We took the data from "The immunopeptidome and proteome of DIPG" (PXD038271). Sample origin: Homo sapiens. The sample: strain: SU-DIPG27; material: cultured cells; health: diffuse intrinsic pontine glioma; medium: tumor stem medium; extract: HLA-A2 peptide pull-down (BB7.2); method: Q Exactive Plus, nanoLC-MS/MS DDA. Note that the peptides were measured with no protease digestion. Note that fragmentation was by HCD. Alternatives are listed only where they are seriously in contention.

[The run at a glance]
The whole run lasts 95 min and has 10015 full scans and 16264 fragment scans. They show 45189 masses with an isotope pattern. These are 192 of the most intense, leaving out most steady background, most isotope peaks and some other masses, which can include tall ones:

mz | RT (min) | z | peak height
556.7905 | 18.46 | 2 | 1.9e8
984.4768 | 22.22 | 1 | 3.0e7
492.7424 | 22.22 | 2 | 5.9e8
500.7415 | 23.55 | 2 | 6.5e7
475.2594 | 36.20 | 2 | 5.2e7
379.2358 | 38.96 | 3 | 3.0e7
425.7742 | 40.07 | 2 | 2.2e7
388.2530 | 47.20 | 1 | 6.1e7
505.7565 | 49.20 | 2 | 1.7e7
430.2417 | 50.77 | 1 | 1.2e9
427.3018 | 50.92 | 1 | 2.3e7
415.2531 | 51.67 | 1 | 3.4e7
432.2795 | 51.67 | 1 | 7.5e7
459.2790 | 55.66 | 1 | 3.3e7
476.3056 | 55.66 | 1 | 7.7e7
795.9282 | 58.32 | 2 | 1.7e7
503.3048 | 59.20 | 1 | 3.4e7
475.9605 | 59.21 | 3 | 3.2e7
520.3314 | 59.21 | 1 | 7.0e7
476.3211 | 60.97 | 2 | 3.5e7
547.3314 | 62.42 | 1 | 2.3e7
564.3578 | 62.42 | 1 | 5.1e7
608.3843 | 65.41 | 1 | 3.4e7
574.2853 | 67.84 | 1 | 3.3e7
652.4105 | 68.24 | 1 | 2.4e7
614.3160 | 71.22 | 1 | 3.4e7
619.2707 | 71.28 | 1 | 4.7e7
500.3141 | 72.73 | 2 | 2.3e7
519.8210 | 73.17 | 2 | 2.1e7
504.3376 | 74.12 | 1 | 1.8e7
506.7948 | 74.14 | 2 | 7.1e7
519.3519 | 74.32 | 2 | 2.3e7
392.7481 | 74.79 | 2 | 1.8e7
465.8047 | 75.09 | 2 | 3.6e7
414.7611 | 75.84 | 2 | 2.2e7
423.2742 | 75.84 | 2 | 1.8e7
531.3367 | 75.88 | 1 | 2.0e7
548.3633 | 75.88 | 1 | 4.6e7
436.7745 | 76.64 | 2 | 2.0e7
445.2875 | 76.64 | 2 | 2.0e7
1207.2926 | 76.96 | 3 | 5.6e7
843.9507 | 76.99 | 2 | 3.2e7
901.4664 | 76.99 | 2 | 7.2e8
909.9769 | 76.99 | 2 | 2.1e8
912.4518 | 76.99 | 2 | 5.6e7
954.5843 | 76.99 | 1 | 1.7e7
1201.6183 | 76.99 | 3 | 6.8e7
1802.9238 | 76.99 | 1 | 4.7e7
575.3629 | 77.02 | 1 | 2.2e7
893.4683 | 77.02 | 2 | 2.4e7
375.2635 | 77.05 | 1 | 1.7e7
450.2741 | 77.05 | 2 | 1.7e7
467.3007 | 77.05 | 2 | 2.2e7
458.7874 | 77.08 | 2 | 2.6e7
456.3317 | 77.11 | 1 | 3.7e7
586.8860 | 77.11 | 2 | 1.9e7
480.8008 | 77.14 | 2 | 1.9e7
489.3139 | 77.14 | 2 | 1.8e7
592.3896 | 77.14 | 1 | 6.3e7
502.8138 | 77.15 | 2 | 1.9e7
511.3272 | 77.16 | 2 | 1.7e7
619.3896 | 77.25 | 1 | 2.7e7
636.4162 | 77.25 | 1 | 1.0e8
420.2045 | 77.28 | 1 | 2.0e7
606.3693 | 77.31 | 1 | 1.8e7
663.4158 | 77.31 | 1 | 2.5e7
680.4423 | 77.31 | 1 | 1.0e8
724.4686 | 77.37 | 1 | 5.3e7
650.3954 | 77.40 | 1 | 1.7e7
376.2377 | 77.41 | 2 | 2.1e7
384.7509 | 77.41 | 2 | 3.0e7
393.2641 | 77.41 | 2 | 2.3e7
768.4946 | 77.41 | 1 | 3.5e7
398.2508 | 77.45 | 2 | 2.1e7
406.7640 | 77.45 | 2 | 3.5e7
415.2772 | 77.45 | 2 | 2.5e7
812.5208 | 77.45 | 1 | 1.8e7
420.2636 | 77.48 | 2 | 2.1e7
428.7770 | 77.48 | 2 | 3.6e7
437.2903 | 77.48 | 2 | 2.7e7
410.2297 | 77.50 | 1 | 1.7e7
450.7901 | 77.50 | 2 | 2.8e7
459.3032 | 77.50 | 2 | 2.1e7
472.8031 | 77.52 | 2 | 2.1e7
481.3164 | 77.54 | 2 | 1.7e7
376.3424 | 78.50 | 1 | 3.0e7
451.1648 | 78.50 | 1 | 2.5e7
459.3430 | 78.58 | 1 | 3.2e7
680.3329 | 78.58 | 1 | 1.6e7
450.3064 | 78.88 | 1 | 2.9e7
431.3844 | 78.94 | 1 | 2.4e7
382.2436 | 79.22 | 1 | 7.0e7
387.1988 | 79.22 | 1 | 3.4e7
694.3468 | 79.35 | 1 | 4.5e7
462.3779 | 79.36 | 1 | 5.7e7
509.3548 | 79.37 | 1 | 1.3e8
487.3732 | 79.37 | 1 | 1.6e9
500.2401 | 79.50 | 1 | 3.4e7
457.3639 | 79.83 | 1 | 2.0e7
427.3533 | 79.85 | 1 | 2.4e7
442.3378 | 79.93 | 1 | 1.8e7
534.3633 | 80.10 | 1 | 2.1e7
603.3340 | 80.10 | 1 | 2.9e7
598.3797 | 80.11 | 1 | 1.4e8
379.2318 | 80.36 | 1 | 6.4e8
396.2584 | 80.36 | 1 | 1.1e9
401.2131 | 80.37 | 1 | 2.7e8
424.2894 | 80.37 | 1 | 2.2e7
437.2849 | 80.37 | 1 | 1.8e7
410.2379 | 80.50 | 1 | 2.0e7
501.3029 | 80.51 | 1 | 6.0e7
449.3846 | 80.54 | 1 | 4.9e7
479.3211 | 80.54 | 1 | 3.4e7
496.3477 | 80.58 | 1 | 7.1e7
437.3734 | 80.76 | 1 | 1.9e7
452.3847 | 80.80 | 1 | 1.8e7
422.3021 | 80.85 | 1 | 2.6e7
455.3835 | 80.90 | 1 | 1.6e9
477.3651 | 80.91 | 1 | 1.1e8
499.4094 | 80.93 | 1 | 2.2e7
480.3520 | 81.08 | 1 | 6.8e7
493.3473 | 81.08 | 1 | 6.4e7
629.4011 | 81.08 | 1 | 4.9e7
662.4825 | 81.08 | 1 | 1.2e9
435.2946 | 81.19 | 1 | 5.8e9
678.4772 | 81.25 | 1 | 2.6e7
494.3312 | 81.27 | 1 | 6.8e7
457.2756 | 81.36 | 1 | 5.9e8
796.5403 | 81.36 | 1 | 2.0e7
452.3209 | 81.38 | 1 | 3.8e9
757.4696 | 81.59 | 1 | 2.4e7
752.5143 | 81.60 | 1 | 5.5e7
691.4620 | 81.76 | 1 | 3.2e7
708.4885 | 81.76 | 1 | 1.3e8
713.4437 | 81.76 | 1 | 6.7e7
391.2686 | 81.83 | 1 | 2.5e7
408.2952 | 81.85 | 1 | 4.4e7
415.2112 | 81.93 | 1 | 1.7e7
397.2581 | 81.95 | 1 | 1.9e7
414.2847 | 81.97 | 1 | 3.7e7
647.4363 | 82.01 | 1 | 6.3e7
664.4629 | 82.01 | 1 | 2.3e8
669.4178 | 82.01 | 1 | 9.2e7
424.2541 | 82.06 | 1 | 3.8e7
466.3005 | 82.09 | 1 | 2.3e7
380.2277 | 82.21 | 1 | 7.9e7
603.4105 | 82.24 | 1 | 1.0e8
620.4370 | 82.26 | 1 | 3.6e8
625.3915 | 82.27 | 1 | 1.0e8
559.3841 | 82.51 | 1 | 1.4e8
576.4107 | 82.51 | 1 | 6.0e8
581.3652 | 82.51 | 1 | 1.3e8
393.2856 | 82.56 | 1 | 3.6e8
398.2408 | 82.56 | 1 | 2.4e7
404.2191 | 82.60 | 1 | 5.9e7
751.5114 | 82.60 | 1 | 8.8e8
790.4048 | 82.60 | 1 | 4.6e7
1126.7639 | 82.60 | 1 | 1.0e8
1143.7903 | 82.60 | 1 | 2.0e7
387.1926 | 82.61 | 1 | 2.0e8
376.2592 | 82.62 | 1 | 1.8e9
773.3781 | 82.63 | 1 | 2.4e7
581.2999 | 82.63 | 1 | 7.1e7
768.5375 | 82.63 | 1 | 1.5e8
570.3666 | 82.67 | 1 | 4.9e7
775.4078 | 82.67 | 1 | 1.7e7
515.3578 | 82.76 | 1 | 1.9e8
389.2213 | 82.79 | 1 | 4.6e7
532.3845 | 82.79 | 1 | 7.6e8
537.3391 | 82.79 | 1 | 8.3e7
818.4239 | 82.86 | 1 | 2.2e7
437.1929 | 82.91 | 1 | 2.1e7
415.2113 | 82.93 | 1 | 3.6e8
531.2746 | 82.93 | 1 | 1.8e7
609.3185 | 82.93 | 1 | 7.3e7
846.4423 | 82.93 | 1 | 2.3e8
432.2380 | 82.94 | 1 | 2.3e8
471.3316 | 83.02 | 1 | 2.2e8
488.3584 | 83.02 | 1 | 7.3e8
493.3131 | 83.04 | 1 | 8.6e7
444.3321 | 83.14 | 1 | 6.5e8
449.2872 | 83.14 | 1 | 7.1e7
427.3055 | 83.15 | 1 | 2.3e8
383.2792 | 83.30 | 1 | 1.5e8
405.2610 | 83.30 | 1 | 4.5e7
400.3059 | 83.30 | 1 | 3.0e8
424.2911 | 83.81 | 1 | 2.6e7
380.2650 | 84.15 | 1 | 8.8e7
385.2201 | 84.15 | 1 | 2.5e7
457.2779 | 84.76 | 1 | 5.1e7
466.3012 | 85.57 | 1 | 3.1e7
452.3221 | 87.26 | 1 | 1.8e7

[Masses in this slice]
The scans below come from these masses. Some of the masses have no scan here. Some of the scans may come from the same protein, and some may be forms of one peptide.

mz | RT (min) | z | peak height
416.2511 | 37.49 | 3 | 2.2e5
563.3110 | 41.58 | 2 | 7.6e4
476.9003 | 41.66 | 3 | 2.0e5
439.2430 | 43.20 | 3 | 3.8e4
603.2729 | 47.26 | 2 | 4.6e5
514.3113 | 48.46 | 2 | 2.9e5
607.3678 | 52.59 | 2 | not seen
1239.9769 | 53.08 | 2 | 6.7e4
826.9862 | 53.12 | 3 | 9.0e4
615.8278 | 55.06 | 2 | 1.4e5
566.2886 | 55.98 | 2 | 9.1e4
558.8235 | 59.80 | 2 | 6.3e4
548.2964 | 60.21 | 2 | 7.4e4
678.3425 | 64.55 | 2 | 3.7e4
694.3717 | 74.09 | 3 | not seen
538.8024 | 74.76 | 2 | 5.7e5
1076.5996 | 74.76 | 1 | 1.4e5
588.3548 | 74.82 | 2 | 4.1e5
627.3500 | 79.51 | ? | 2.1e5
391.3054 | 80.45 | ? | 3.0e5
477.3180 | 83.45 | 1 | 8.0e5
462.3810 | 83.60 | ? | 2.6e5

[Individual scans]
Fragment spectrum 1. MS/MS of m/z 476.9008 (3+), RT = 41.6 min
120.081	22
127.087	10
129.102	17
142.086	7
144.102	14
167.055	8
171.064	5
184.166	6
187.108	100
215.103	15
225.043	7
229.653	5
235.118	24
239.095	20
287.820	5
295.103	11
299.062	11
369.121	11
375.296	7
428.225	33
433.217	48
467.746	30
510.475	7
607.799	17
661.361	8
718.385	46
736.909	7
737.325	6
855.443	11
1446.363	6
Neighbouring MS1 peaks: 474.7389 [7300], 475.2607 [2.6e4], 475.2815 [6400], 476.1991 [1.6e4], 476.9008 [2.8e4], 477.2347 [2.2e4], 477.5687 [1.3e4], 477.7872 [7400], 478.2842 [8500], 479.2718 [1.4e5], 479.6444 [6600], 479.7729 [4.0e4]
Annotated peaks:
* 187.108 = a2
* 718.385 = y8
* 428.225 = y9++
* 467.746 = y10-H2O++
* 235.118 = internal PH
* 120.081 = F immonium
* 607.799 = y12++
* 215.103 = b2
* 855.443 = y9
* 661.361 = y7
Top candidate: DVFDPHGTLSGGAR [high, 90%]
From: Structural maintenance of chromosomes protein 2 (SMC2, O95347)

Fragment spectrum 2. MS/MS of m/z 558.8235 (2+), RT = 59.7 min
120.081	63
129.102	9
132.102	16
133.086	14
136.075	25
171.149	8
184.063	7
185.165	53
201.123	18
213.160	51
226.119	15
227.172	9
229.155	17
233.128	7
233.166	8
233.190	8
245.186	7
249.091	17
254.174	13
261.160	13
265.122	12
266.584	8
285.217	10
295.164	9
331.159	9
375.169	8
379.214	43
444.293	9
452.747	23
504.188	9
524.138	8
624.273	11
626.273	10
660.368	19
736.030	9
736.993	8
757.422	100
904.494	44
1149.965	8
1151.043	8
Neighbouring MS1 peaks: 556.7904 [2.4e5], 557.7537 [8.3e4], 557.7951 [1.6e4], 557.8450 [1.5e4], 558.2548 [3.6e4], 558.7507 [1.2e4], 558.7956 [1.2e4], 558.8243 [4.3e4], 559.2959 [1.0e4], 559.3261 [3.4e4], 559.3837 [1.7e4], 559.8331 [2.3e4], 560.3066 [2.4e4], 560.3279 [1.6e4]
Annotated peaks: none made
Top candidate: no confident match

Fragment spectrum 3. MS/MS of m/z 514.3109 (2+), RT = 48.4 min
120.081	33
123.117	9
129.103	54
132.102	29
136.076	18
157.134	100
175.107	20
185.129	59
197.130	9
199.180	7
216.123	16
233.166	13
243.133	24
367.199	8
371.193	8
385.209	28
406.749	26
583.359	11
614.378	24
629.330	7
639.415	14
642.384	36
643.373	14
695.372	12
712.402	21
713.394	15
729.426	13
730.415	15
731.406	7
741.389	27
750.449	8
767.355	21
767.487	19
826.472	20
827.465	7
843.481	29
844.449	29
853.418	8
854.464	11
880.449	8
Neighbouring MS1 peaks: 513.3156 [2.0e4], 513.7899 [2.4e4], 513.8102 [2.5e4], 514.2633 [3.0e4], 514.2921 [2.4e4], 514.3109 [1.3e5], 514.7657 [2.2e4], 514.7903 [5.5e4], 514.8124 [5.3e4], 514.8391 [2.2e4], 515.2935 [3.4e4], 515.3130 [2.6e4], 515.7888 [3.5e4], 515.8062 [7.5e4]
Annotated peaks:
* 157.134 = a2
* 185.129 = b2
* 843.481 = y7
* 132.102 = y1
* 243.133 = y2-H2O
* 712.402 = y6-H2O
* 826.472 = y7-NH3
* 767.487 = b7
* 713.394 = y6-NH3
* 730.415 = y6
* 639.415 = b6
* 750.449 = b7-NH3
* 371.193 = y3-H2O
Top candidate: ALLKVNQEL [high, 90%]
From: Sorting and assembly machinery component 50 homolog (SAMM50, Q9Y512)

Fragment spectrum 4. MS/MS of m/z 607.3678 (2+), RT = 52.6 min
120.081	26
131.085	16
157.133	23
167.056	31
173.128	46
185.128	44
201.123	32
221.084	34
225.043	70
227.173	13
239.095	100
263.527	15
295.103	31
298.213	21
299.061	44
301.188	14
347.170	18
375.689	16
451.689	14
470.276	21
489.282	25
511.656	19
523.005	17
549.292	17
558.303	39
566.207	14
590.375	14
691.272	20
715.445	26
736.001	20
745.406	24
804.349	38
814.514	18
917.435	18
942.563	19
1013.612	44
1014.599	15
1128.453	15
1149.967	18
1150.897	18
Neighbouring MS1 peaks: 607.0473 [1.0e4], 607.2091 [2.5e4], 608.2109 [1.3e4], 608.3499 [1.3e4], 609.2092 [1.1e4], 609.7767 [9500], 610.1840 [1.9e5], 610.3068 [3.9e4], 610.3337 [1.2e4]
Annotated peaks:
* 173.128 = a2
* 1013.612 = y11
* 201.123 = b2
* 715.445 = y7
* 489.282 = y5
* 942.563 = y10
* 814.514 = y8
Top candidate: TVAGAVILGGVTR [high, 85%]
From: Heme A synthase COX15 (COX15, Q7KZN9)

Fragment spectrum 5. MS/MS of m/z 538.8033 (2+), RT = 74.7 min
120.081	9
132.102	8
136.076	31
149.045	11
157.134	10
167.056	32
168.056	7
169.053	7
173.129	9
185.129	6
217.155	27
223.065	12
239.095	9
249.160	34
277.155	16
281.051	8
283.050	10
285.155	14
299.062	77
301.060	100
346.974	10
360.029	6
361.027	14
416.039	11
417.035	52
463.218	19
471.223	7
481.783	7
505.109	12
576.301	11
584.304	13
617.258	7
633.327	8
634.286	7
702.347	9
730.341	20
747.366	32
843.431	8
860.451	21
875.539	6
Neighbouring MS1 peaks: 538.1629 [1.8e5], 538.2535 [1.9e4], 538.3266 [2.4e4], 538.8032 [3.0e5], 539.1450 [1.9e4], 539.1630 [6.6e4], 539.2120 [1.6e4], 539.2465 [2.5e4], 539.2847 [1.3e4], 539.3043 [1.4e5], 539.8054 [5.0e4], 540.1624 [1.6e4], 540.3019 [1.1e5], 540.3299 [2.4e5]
Annotated peaks:
* 249.160 = a2
* 747.366 = b7
* 136.076 = Y immonium
* 217.155 = y2
* 860.451 = b8
* 730.341 = b7-NH3
* 463.218 = b4
* 277.155 = b2
* 285.155 = internal IGN
* 576.301 = b5
* 843.431 = b8-NH3
* 633.327 = b6
Top candidate: YIADIGNIVV [very high, 99%]
From: Amyloid-beta A4 precursor protein-binding family A member 1 (APBA1, Q02410) (or a close relative)

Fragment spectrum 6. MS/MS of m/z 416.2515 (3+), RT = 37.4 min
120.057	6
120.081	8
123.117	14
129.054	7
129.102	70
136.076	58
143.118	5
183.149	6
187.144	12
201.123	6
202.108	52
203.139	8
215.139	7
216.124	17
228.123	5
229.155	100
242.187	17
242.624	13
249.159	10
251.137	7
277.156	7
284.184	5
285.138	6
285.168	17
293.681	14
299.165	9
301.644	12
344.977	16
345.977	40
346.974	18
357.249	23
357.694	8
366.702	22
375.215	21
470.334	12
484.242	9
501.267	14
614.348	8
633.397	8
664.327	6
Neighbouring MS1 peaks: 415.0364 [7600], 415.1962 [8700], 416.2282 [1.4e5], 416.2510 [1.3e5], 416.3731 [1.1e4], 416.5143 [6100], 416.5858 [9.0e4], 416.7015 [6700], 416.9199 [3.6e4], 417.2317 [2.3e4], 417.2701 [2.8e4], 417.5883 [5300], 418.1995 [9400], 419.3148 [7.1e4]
Annotated peaks:
* 229.155 = y2
* 129.102 = b2++
* 136.076 = Y immonium
* 357.249 = y3
* 242.187 = internal LK
* 501.267 = b4
* 242.624 = b4-NH3++
* 470.334 = y4
* 249.159 = internal LY-CO
* 299.165 = b5-NH3++
* 484.242 = b4-NH3
* 614.348 = b5
* 633.397 = y5
* 277.156 = internal LY
* 251.137 = b4++
Top candidate: KKEDLYLKPI [very high, 99%]
From: Elongation factor 2 (EEF2, P13639)

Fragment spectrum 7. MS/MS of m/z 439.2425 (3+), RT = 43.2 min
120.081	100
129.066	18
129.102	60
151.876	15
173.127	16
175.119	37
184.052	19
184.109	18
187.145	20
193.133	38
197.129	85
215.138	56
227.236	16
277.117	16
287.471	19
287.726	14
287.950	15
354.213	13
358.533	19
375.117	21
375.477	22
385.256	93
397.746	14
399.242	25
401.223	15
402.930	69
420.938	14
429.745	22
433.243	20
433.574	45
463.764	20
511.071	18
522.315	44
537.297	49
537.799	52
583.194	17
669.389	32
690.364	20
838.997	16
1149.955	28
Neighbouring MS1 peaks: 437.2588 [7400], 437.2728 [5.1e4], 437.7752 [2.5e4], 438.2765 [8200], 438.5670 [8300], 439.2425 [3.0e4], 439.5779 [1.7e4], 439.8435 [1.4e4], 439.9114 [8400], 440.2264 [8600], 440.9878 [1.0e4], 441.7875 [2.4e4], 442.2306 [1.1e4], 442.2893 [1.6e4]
Annotated peaks:
* 120.081 = F immonium
* 385.256 = y3
* 215.138 = a2
* 537.799 = y8++ M+1
* 537.297 = y8++
* 522.315 = y4
* 193.133 = y3++
* 175.119 = y1
* 669.389 = y5
* 399.242 = y6++
* 463.764 = y7++
* 433.243 = parent-H2O+++
* 358.533 = y8+++
* 277.117 = internal FE
Top candidate: EIFEKFHPIR [very high, 99%]
From: NADH dehydrogenase [ubiquinone] 1 subunit C2 (NDUFC2, O95298)

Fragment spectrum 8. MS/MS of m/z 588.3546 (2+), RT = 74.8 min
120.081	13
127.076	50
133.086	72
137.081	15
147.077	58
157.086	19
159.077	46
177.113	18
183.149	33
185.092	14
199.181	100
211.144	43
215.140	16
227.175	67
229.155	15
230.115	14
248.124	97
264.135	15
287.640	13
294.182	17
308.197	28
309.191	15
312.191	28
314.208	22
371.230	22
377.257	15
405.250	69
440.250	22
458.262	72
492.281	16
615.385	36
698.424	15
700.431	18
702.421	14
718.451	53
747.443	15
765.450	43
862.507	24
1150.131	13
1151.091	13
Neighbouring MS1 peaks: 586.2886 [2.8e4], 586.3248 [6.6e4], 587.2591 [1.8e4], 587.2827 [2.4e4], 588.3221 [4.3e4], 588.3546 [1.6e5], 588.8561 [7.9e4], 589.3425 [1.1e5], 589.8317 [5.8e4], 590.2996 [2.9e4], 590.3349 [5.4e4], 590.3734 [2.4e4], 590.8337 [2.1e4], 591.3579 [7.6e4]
Annotated peaks:
* 199.181 = a2
* 248.124 = y3
* 458.262 = y5
* 405.250 = internal PPPL
* 227.175 = b2
* 147.077 = y2
* 718.451 = b7
* 159.077 = internal TG
* 211.144 = internal PL
* 765.450 = y8
* 615.385 = internal PPPLPL
* 183.149 = internal PL-CO
* 308.197 = internal PPL
* 312.191 = internal PLT
* 862.507 = y9
* 314.208 = b3
* 440.250 = y5-H2O
* 294.182 = internal PLT-H2O
* 215.140 = internal LT
* 747.443 = y8-H2O
* 185.092 = internal SP
* 230.115 = y3-H2O
Top candidate: LLSPPPLPLTGA [very high, 99%]
From: Plexin-B3 (PLXNB3, Q9ULL4)

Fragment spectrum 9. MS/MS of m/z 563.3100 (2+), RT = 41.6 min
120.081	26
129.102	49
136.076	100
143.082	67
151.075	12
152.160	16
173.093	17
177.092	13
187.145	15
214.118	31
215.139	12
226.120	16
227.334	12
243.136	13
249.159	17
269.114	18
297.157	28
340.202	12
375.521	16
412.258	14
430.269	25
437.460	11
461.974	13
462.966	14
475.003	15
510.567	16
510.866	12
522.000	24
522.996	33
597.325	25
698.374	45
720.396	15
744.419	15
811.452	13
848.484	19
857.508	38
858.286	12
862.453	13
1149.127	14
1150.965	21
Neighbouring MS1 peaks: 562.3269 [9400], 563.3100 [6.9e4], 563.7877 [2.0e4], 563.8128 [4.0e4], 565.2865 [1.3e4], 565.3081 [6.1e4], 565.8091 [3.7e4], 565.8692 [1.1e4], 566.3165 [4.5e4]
Annotated peaks:
* 136.076 = Y immonium
* 143.082 = b2
* 698.374 = y6
* 857.508 = b9
* 214.118 = b3
* 297.157 = b4-H2O
* 430.269 = internal LTSK
* 597.325 = y5
* 269.114 = y2
* 173.093 = internal AT
* 187.145 = internal TL-CO
* 744.419 = b8
* 811.452 = y7
* 215.139 = internal TL
Top candidate: AAATLTSKLYS [very high, 99%]
From: Cytochrome b-c1 complex subunit 9 (UQCR10, Q9UDW1)

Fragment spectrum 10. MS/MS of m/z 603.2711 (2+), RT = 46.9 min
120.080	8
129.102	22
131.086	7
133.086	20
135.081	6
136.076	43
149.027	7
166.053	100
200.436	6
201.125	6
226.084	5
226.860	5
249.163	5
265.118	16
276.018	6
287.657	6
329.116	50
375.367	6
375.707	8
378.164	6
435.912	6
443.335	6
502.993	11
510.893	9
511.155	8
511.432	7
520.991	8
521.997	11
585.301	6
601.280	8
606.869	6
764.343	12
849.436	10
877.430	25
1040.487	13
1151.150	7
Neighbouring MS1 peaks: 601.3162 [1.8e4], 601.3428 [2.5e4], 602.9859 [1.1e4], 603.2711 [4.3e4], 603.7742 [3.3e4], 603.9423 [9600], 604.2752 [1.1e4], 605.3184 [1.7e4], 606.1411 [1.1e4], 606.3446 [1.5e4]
Annotated peaks:
* 166.053 = y1
* 329.116 = y2
* 136.076 = Y immonium
* 877.430 = b7
* 265.118 = y2-CH4SO
* 1040.487 = b8
* 764.343 = b6
* 849.436 = a7
* 601.280 = b5
Top candidate: KLDEDYLYM(ox) [very high, 99%]
From: Ryanodine receptor 1 (RYR1, P21817)

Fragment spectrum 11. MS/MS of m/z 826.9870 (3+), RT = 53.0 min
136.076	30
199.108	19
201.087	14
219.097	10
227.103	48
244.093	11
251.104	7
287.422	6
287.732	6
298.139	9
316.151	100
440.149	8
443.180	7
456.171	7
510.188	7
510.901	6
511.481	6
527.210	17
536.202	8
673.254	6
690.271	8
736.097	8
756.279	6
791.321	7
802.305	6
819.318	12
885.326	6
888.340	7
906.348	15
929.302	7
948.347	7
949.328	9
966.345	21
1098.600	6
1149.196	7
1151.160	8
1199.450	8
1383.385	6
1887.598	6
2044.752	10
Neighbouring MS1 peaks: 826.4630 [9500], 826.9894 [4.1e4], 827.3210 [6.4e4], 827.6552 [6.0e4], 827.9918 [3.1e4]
Annotated peaks:
* 316.151 = y3
* 227.103 = internal EP
* 136.076 = Y immonium
* 966.345 = b8
* 199.108 = internal EP-CO
* 527.210 = b5
* 201.087 = y2-H2O
* 819.318 = b7
* 244.093 = internal NE
* 219.097 = y2
* 949.328 = b8-NH3
* 298.139 = y3-H2O
* 440.149 = internal YEM(ox)
* 690.271 = b6
* 456.171 = b4
* 948.347 = b8-H2O
* 791.321 = a7
* 510.188 = b5-NH3
* 673.254 = b6-NH3
Top candidate: PDNEAYEM(ox)PSEEGYQDYEPEA [high, 90%]
From: Alpha-synuclein (SNCA, P37840)

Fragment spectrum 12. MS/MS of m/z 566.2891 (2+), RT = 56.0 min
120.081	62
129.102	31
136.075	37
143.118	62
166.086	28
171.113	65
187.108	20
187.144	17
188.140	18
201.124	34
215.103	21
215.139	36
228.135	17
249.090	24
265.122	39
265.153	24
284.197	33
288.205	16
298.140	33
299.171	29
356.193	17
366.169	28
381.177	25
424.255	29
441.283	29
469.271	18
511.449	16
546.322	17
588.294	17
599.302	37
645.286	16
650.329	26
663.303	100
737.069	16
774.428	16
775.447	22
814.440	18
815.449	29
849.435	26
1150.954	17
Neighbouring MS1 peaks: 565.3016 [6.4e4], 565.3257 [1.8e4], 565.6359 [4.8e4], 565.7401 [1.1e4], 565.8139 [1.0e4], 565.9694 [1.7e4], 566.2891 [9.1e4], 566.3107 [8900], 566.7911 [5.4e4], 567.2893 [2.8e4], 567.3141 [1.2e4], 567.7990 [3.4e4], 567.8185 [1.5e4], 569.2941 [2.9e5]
Annotated peaks:
* 663.303 = y6
* 171.113 = b2
* 143.118 = a2
* 265.122 = y2
* 599.302 = y6-CH4SO
* 201.124 = y2-CH4SO
* 298.140 = internal PEA
* 284.197 = b3
* 299.171 = internal LGQ
* 366.169 = y3
* 645.286 = y6-H2O
Top candidate: GLLGQPEATM(ox)V [very high, 99%]
From: Protein SON (SON, P18583)

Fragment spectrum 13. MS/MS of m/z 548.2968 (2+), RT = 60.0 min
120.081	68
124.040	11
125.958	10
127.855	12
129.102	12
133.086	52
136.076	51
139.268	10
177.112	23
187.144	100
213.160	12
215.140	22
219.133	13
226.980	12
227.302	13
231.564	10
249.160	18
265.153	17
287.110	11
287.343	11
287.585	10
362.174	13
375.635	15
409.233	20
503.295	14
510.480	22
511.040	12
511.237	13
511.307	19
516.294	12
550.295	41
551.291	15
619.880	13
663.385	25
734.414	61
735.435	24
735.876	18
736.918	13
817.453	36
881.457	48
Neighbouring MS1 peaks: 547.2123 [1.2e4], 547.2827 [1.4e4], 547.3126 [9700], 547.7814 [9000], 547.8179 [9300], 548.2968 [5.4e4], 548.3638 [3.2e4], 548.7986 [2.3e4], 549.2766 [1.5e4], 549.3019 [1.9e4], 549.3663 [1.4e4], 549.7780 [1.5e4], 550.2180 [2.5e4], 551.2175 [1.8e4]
Annotated peaks:
* 187.144 = a2
* 120.081 = F immonium
* 734.414 = y6
* 881.457 = y7
* 550.295 = y4
* 817.453 = y7-CH4SO
* 663.385 = y5
* 215.140 = b2
* 362.174 = b3
* 516.294 = parent-CH4SO++
Top candidate: TLM(ox)AIFREV [very high, 98%]
From: G protein-coupled receptor associated sorting protein 3 (GPRASP3, Q6PI77)

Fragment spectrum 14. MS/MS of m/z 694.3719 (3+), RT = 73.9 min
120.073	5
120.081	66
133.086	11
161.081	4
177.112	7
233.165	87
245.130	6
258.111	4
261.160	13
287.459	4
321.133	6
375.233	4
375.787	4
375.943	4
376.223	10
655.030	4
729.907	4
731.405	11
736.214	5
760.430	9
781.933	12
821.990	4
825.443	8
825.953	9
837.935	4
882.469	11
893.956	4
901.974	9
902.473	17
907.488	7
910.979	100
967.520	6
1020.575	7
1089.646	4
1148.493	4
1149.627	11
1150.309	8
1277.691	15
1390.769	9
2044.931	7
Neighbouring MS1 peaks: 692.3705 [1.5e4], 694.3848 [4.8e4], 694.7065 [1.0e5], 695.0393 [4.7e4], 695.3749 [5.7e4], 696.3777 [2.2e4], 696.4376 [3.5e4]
Annotated peaks:
* 910.979 = y16++
* 233.165 = a2
* 120.081 = F immonium
* 902.473 = y16-NH3++
* 1277.691 = y10
* 261.160 = b2
* 781.933 = y13++
* 882.469 = y15++
* 1149.627 = y9
* 731.405 = y12++
* 1390.769 = y11
* 760.430 = y6
* 901.974 = y16-H2O++
* 825.443 = y14++
* 1020.575 = y8
* 967.520 = y17++
* 258.111 = y2-H2O
Top candidate: FIGNSTAIQELFKRISEQ [very high, 99%]
From: Tubulin beta chain (TUBB, P07437) (or a close relative)

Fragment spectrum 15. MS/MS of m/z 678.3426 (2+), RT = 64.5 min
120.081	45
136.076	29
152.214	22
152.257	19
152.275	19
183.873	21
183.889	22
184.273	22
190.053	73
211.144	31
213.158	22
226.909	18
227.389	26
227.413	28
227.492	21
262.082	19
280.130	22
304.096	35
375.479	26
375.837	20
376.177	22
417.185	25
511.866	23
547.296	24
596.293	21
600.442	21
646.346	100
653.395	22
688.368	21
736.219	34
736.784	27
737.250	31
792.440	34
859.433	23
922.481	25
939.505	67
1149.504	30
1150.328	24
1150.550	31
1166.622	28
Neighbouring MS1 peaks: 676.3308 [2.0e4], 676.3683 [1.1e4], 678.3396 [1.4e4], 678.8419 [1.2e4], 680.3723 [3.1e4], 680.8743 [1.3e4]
Annotated peaks:
* 646.346 = parent-CH4SO++
* 190.053 = b1
* 939.505 = y7
* 120.081 = F immonium
* 304.096 = b2
* 792.440 = y6
* 1166.622 = y9
* 922.481 = y7-NH3
* 417.185 = b3
* 547.296 = internal FDRK
* 280.130 = y2
Top candidate: (ac)-M(ox)NIFDRKINF [very high, 99%]
From: Bax inhibitor 1 (TMBIM6, P55061)

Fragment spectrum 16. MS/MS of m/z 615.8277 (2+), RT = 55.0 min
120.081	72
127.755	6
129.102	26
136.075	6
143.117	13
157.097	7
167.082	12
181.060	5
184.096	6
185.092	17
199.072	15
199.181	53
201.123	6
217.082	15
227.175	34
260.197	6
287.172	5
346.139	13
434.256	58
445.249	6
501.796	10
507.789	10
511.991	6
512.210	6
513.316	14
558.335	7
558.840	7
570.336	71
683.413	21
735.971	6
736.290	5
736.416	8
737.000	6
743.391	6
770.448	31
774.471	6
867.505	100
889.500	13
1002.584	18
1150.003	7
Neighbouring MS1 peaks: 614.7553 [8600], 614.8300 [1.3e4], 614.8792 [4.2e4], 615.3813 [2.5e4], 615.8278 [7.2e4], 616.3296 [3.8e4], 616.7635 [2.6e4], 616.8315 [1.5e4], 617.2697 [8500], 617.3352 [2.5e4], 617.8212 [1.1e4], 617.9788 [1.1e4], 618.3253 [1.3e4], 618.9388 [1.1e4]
Annotated peaks:
* 867.505 = y8
* 120.081 = F immonium
* 570.336 = y5
* 434.256 = y8++
* 770.448 = y7
* 683.413 = y6
* 185.092 = internal PS
* 199.072 = b2-H2O
* 217.082 = b2
* 513.316 = y4
* 346.139 = b3-H2O
* 167.082 = internal PS-H2O
* 507.789 = y9++
* 157.097 = internal PS-CO
* 201.123 = internal SI
Top candidate: ESFPSIGPQRL [very high, 99%]
From: Calcineurin-binding protein cabin-1 (CABIN1, Q9Y6J0)

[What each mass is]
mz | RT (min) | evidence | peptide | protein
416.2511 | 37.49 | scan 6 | KKEDLYLKPI | EEF2
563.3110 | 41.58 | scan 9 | AAATLTSKLYS | UQCR10
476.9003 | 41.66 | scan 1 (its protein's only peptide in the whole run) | DVFDPHGTLSGGAR | SMC2 (rests on one peptide)
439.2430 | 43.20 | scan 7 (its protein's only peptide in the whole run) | EIFEKFHPIR | NDUFC2 (rests on one peptide)
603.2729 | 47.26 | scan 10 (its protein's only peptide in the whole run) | KLDEDYLYM(ox) | RYR1 (rests on one peptide)
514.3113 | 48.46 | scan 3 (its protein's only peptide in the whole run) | ALLKVNQEL | SAMM50 (rests on one peptide)
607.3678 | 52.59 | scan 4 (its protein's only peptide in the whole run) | TVAGAVILGGVTR | COX15 (rests on one peptide)
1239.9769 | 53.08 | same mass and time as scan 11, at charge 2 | PDNEAYEM(ox)PSEEGYQDYEPEA | SNCA
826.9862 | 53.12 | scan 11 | PDNEAYEM(ox)PSEEGYQDYEPEA | SNCA
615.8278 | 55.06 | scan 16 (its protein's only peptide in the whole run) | ESFPSIGPQRL | CABIN1 (rests on one peptide)
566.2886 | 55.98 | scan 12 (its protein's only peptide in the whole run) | GLLGQPEATM(ox)V | SON (rests on one peptide)
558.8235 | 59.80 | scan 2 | not assigned | -
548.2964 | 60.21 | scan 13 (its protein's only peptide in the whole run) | TLM(ox)AIFREV | GPRASP3 (rests on one peptide)
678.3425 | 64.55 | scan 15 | (ac)-M(ox)NIFDRKINF | TMBIM6
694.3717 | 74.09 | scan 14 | FIGNSTAIQELFKRISEQ | TUBB (or a close relative)
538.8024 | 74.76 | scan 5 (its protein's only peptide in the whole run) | YIADIGNIVV | APBA1 (or a close relative) (rests on one peptide)
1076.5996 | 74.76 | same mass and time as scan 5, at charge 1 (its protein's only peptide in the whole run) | YIADIGNIVV | APBA1 (or a close relative) (rests on one peptide)
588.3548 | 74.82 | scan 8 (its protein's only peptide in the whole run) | LLSPPPLPLTGA | PLXNB3 (rests on one peptide)
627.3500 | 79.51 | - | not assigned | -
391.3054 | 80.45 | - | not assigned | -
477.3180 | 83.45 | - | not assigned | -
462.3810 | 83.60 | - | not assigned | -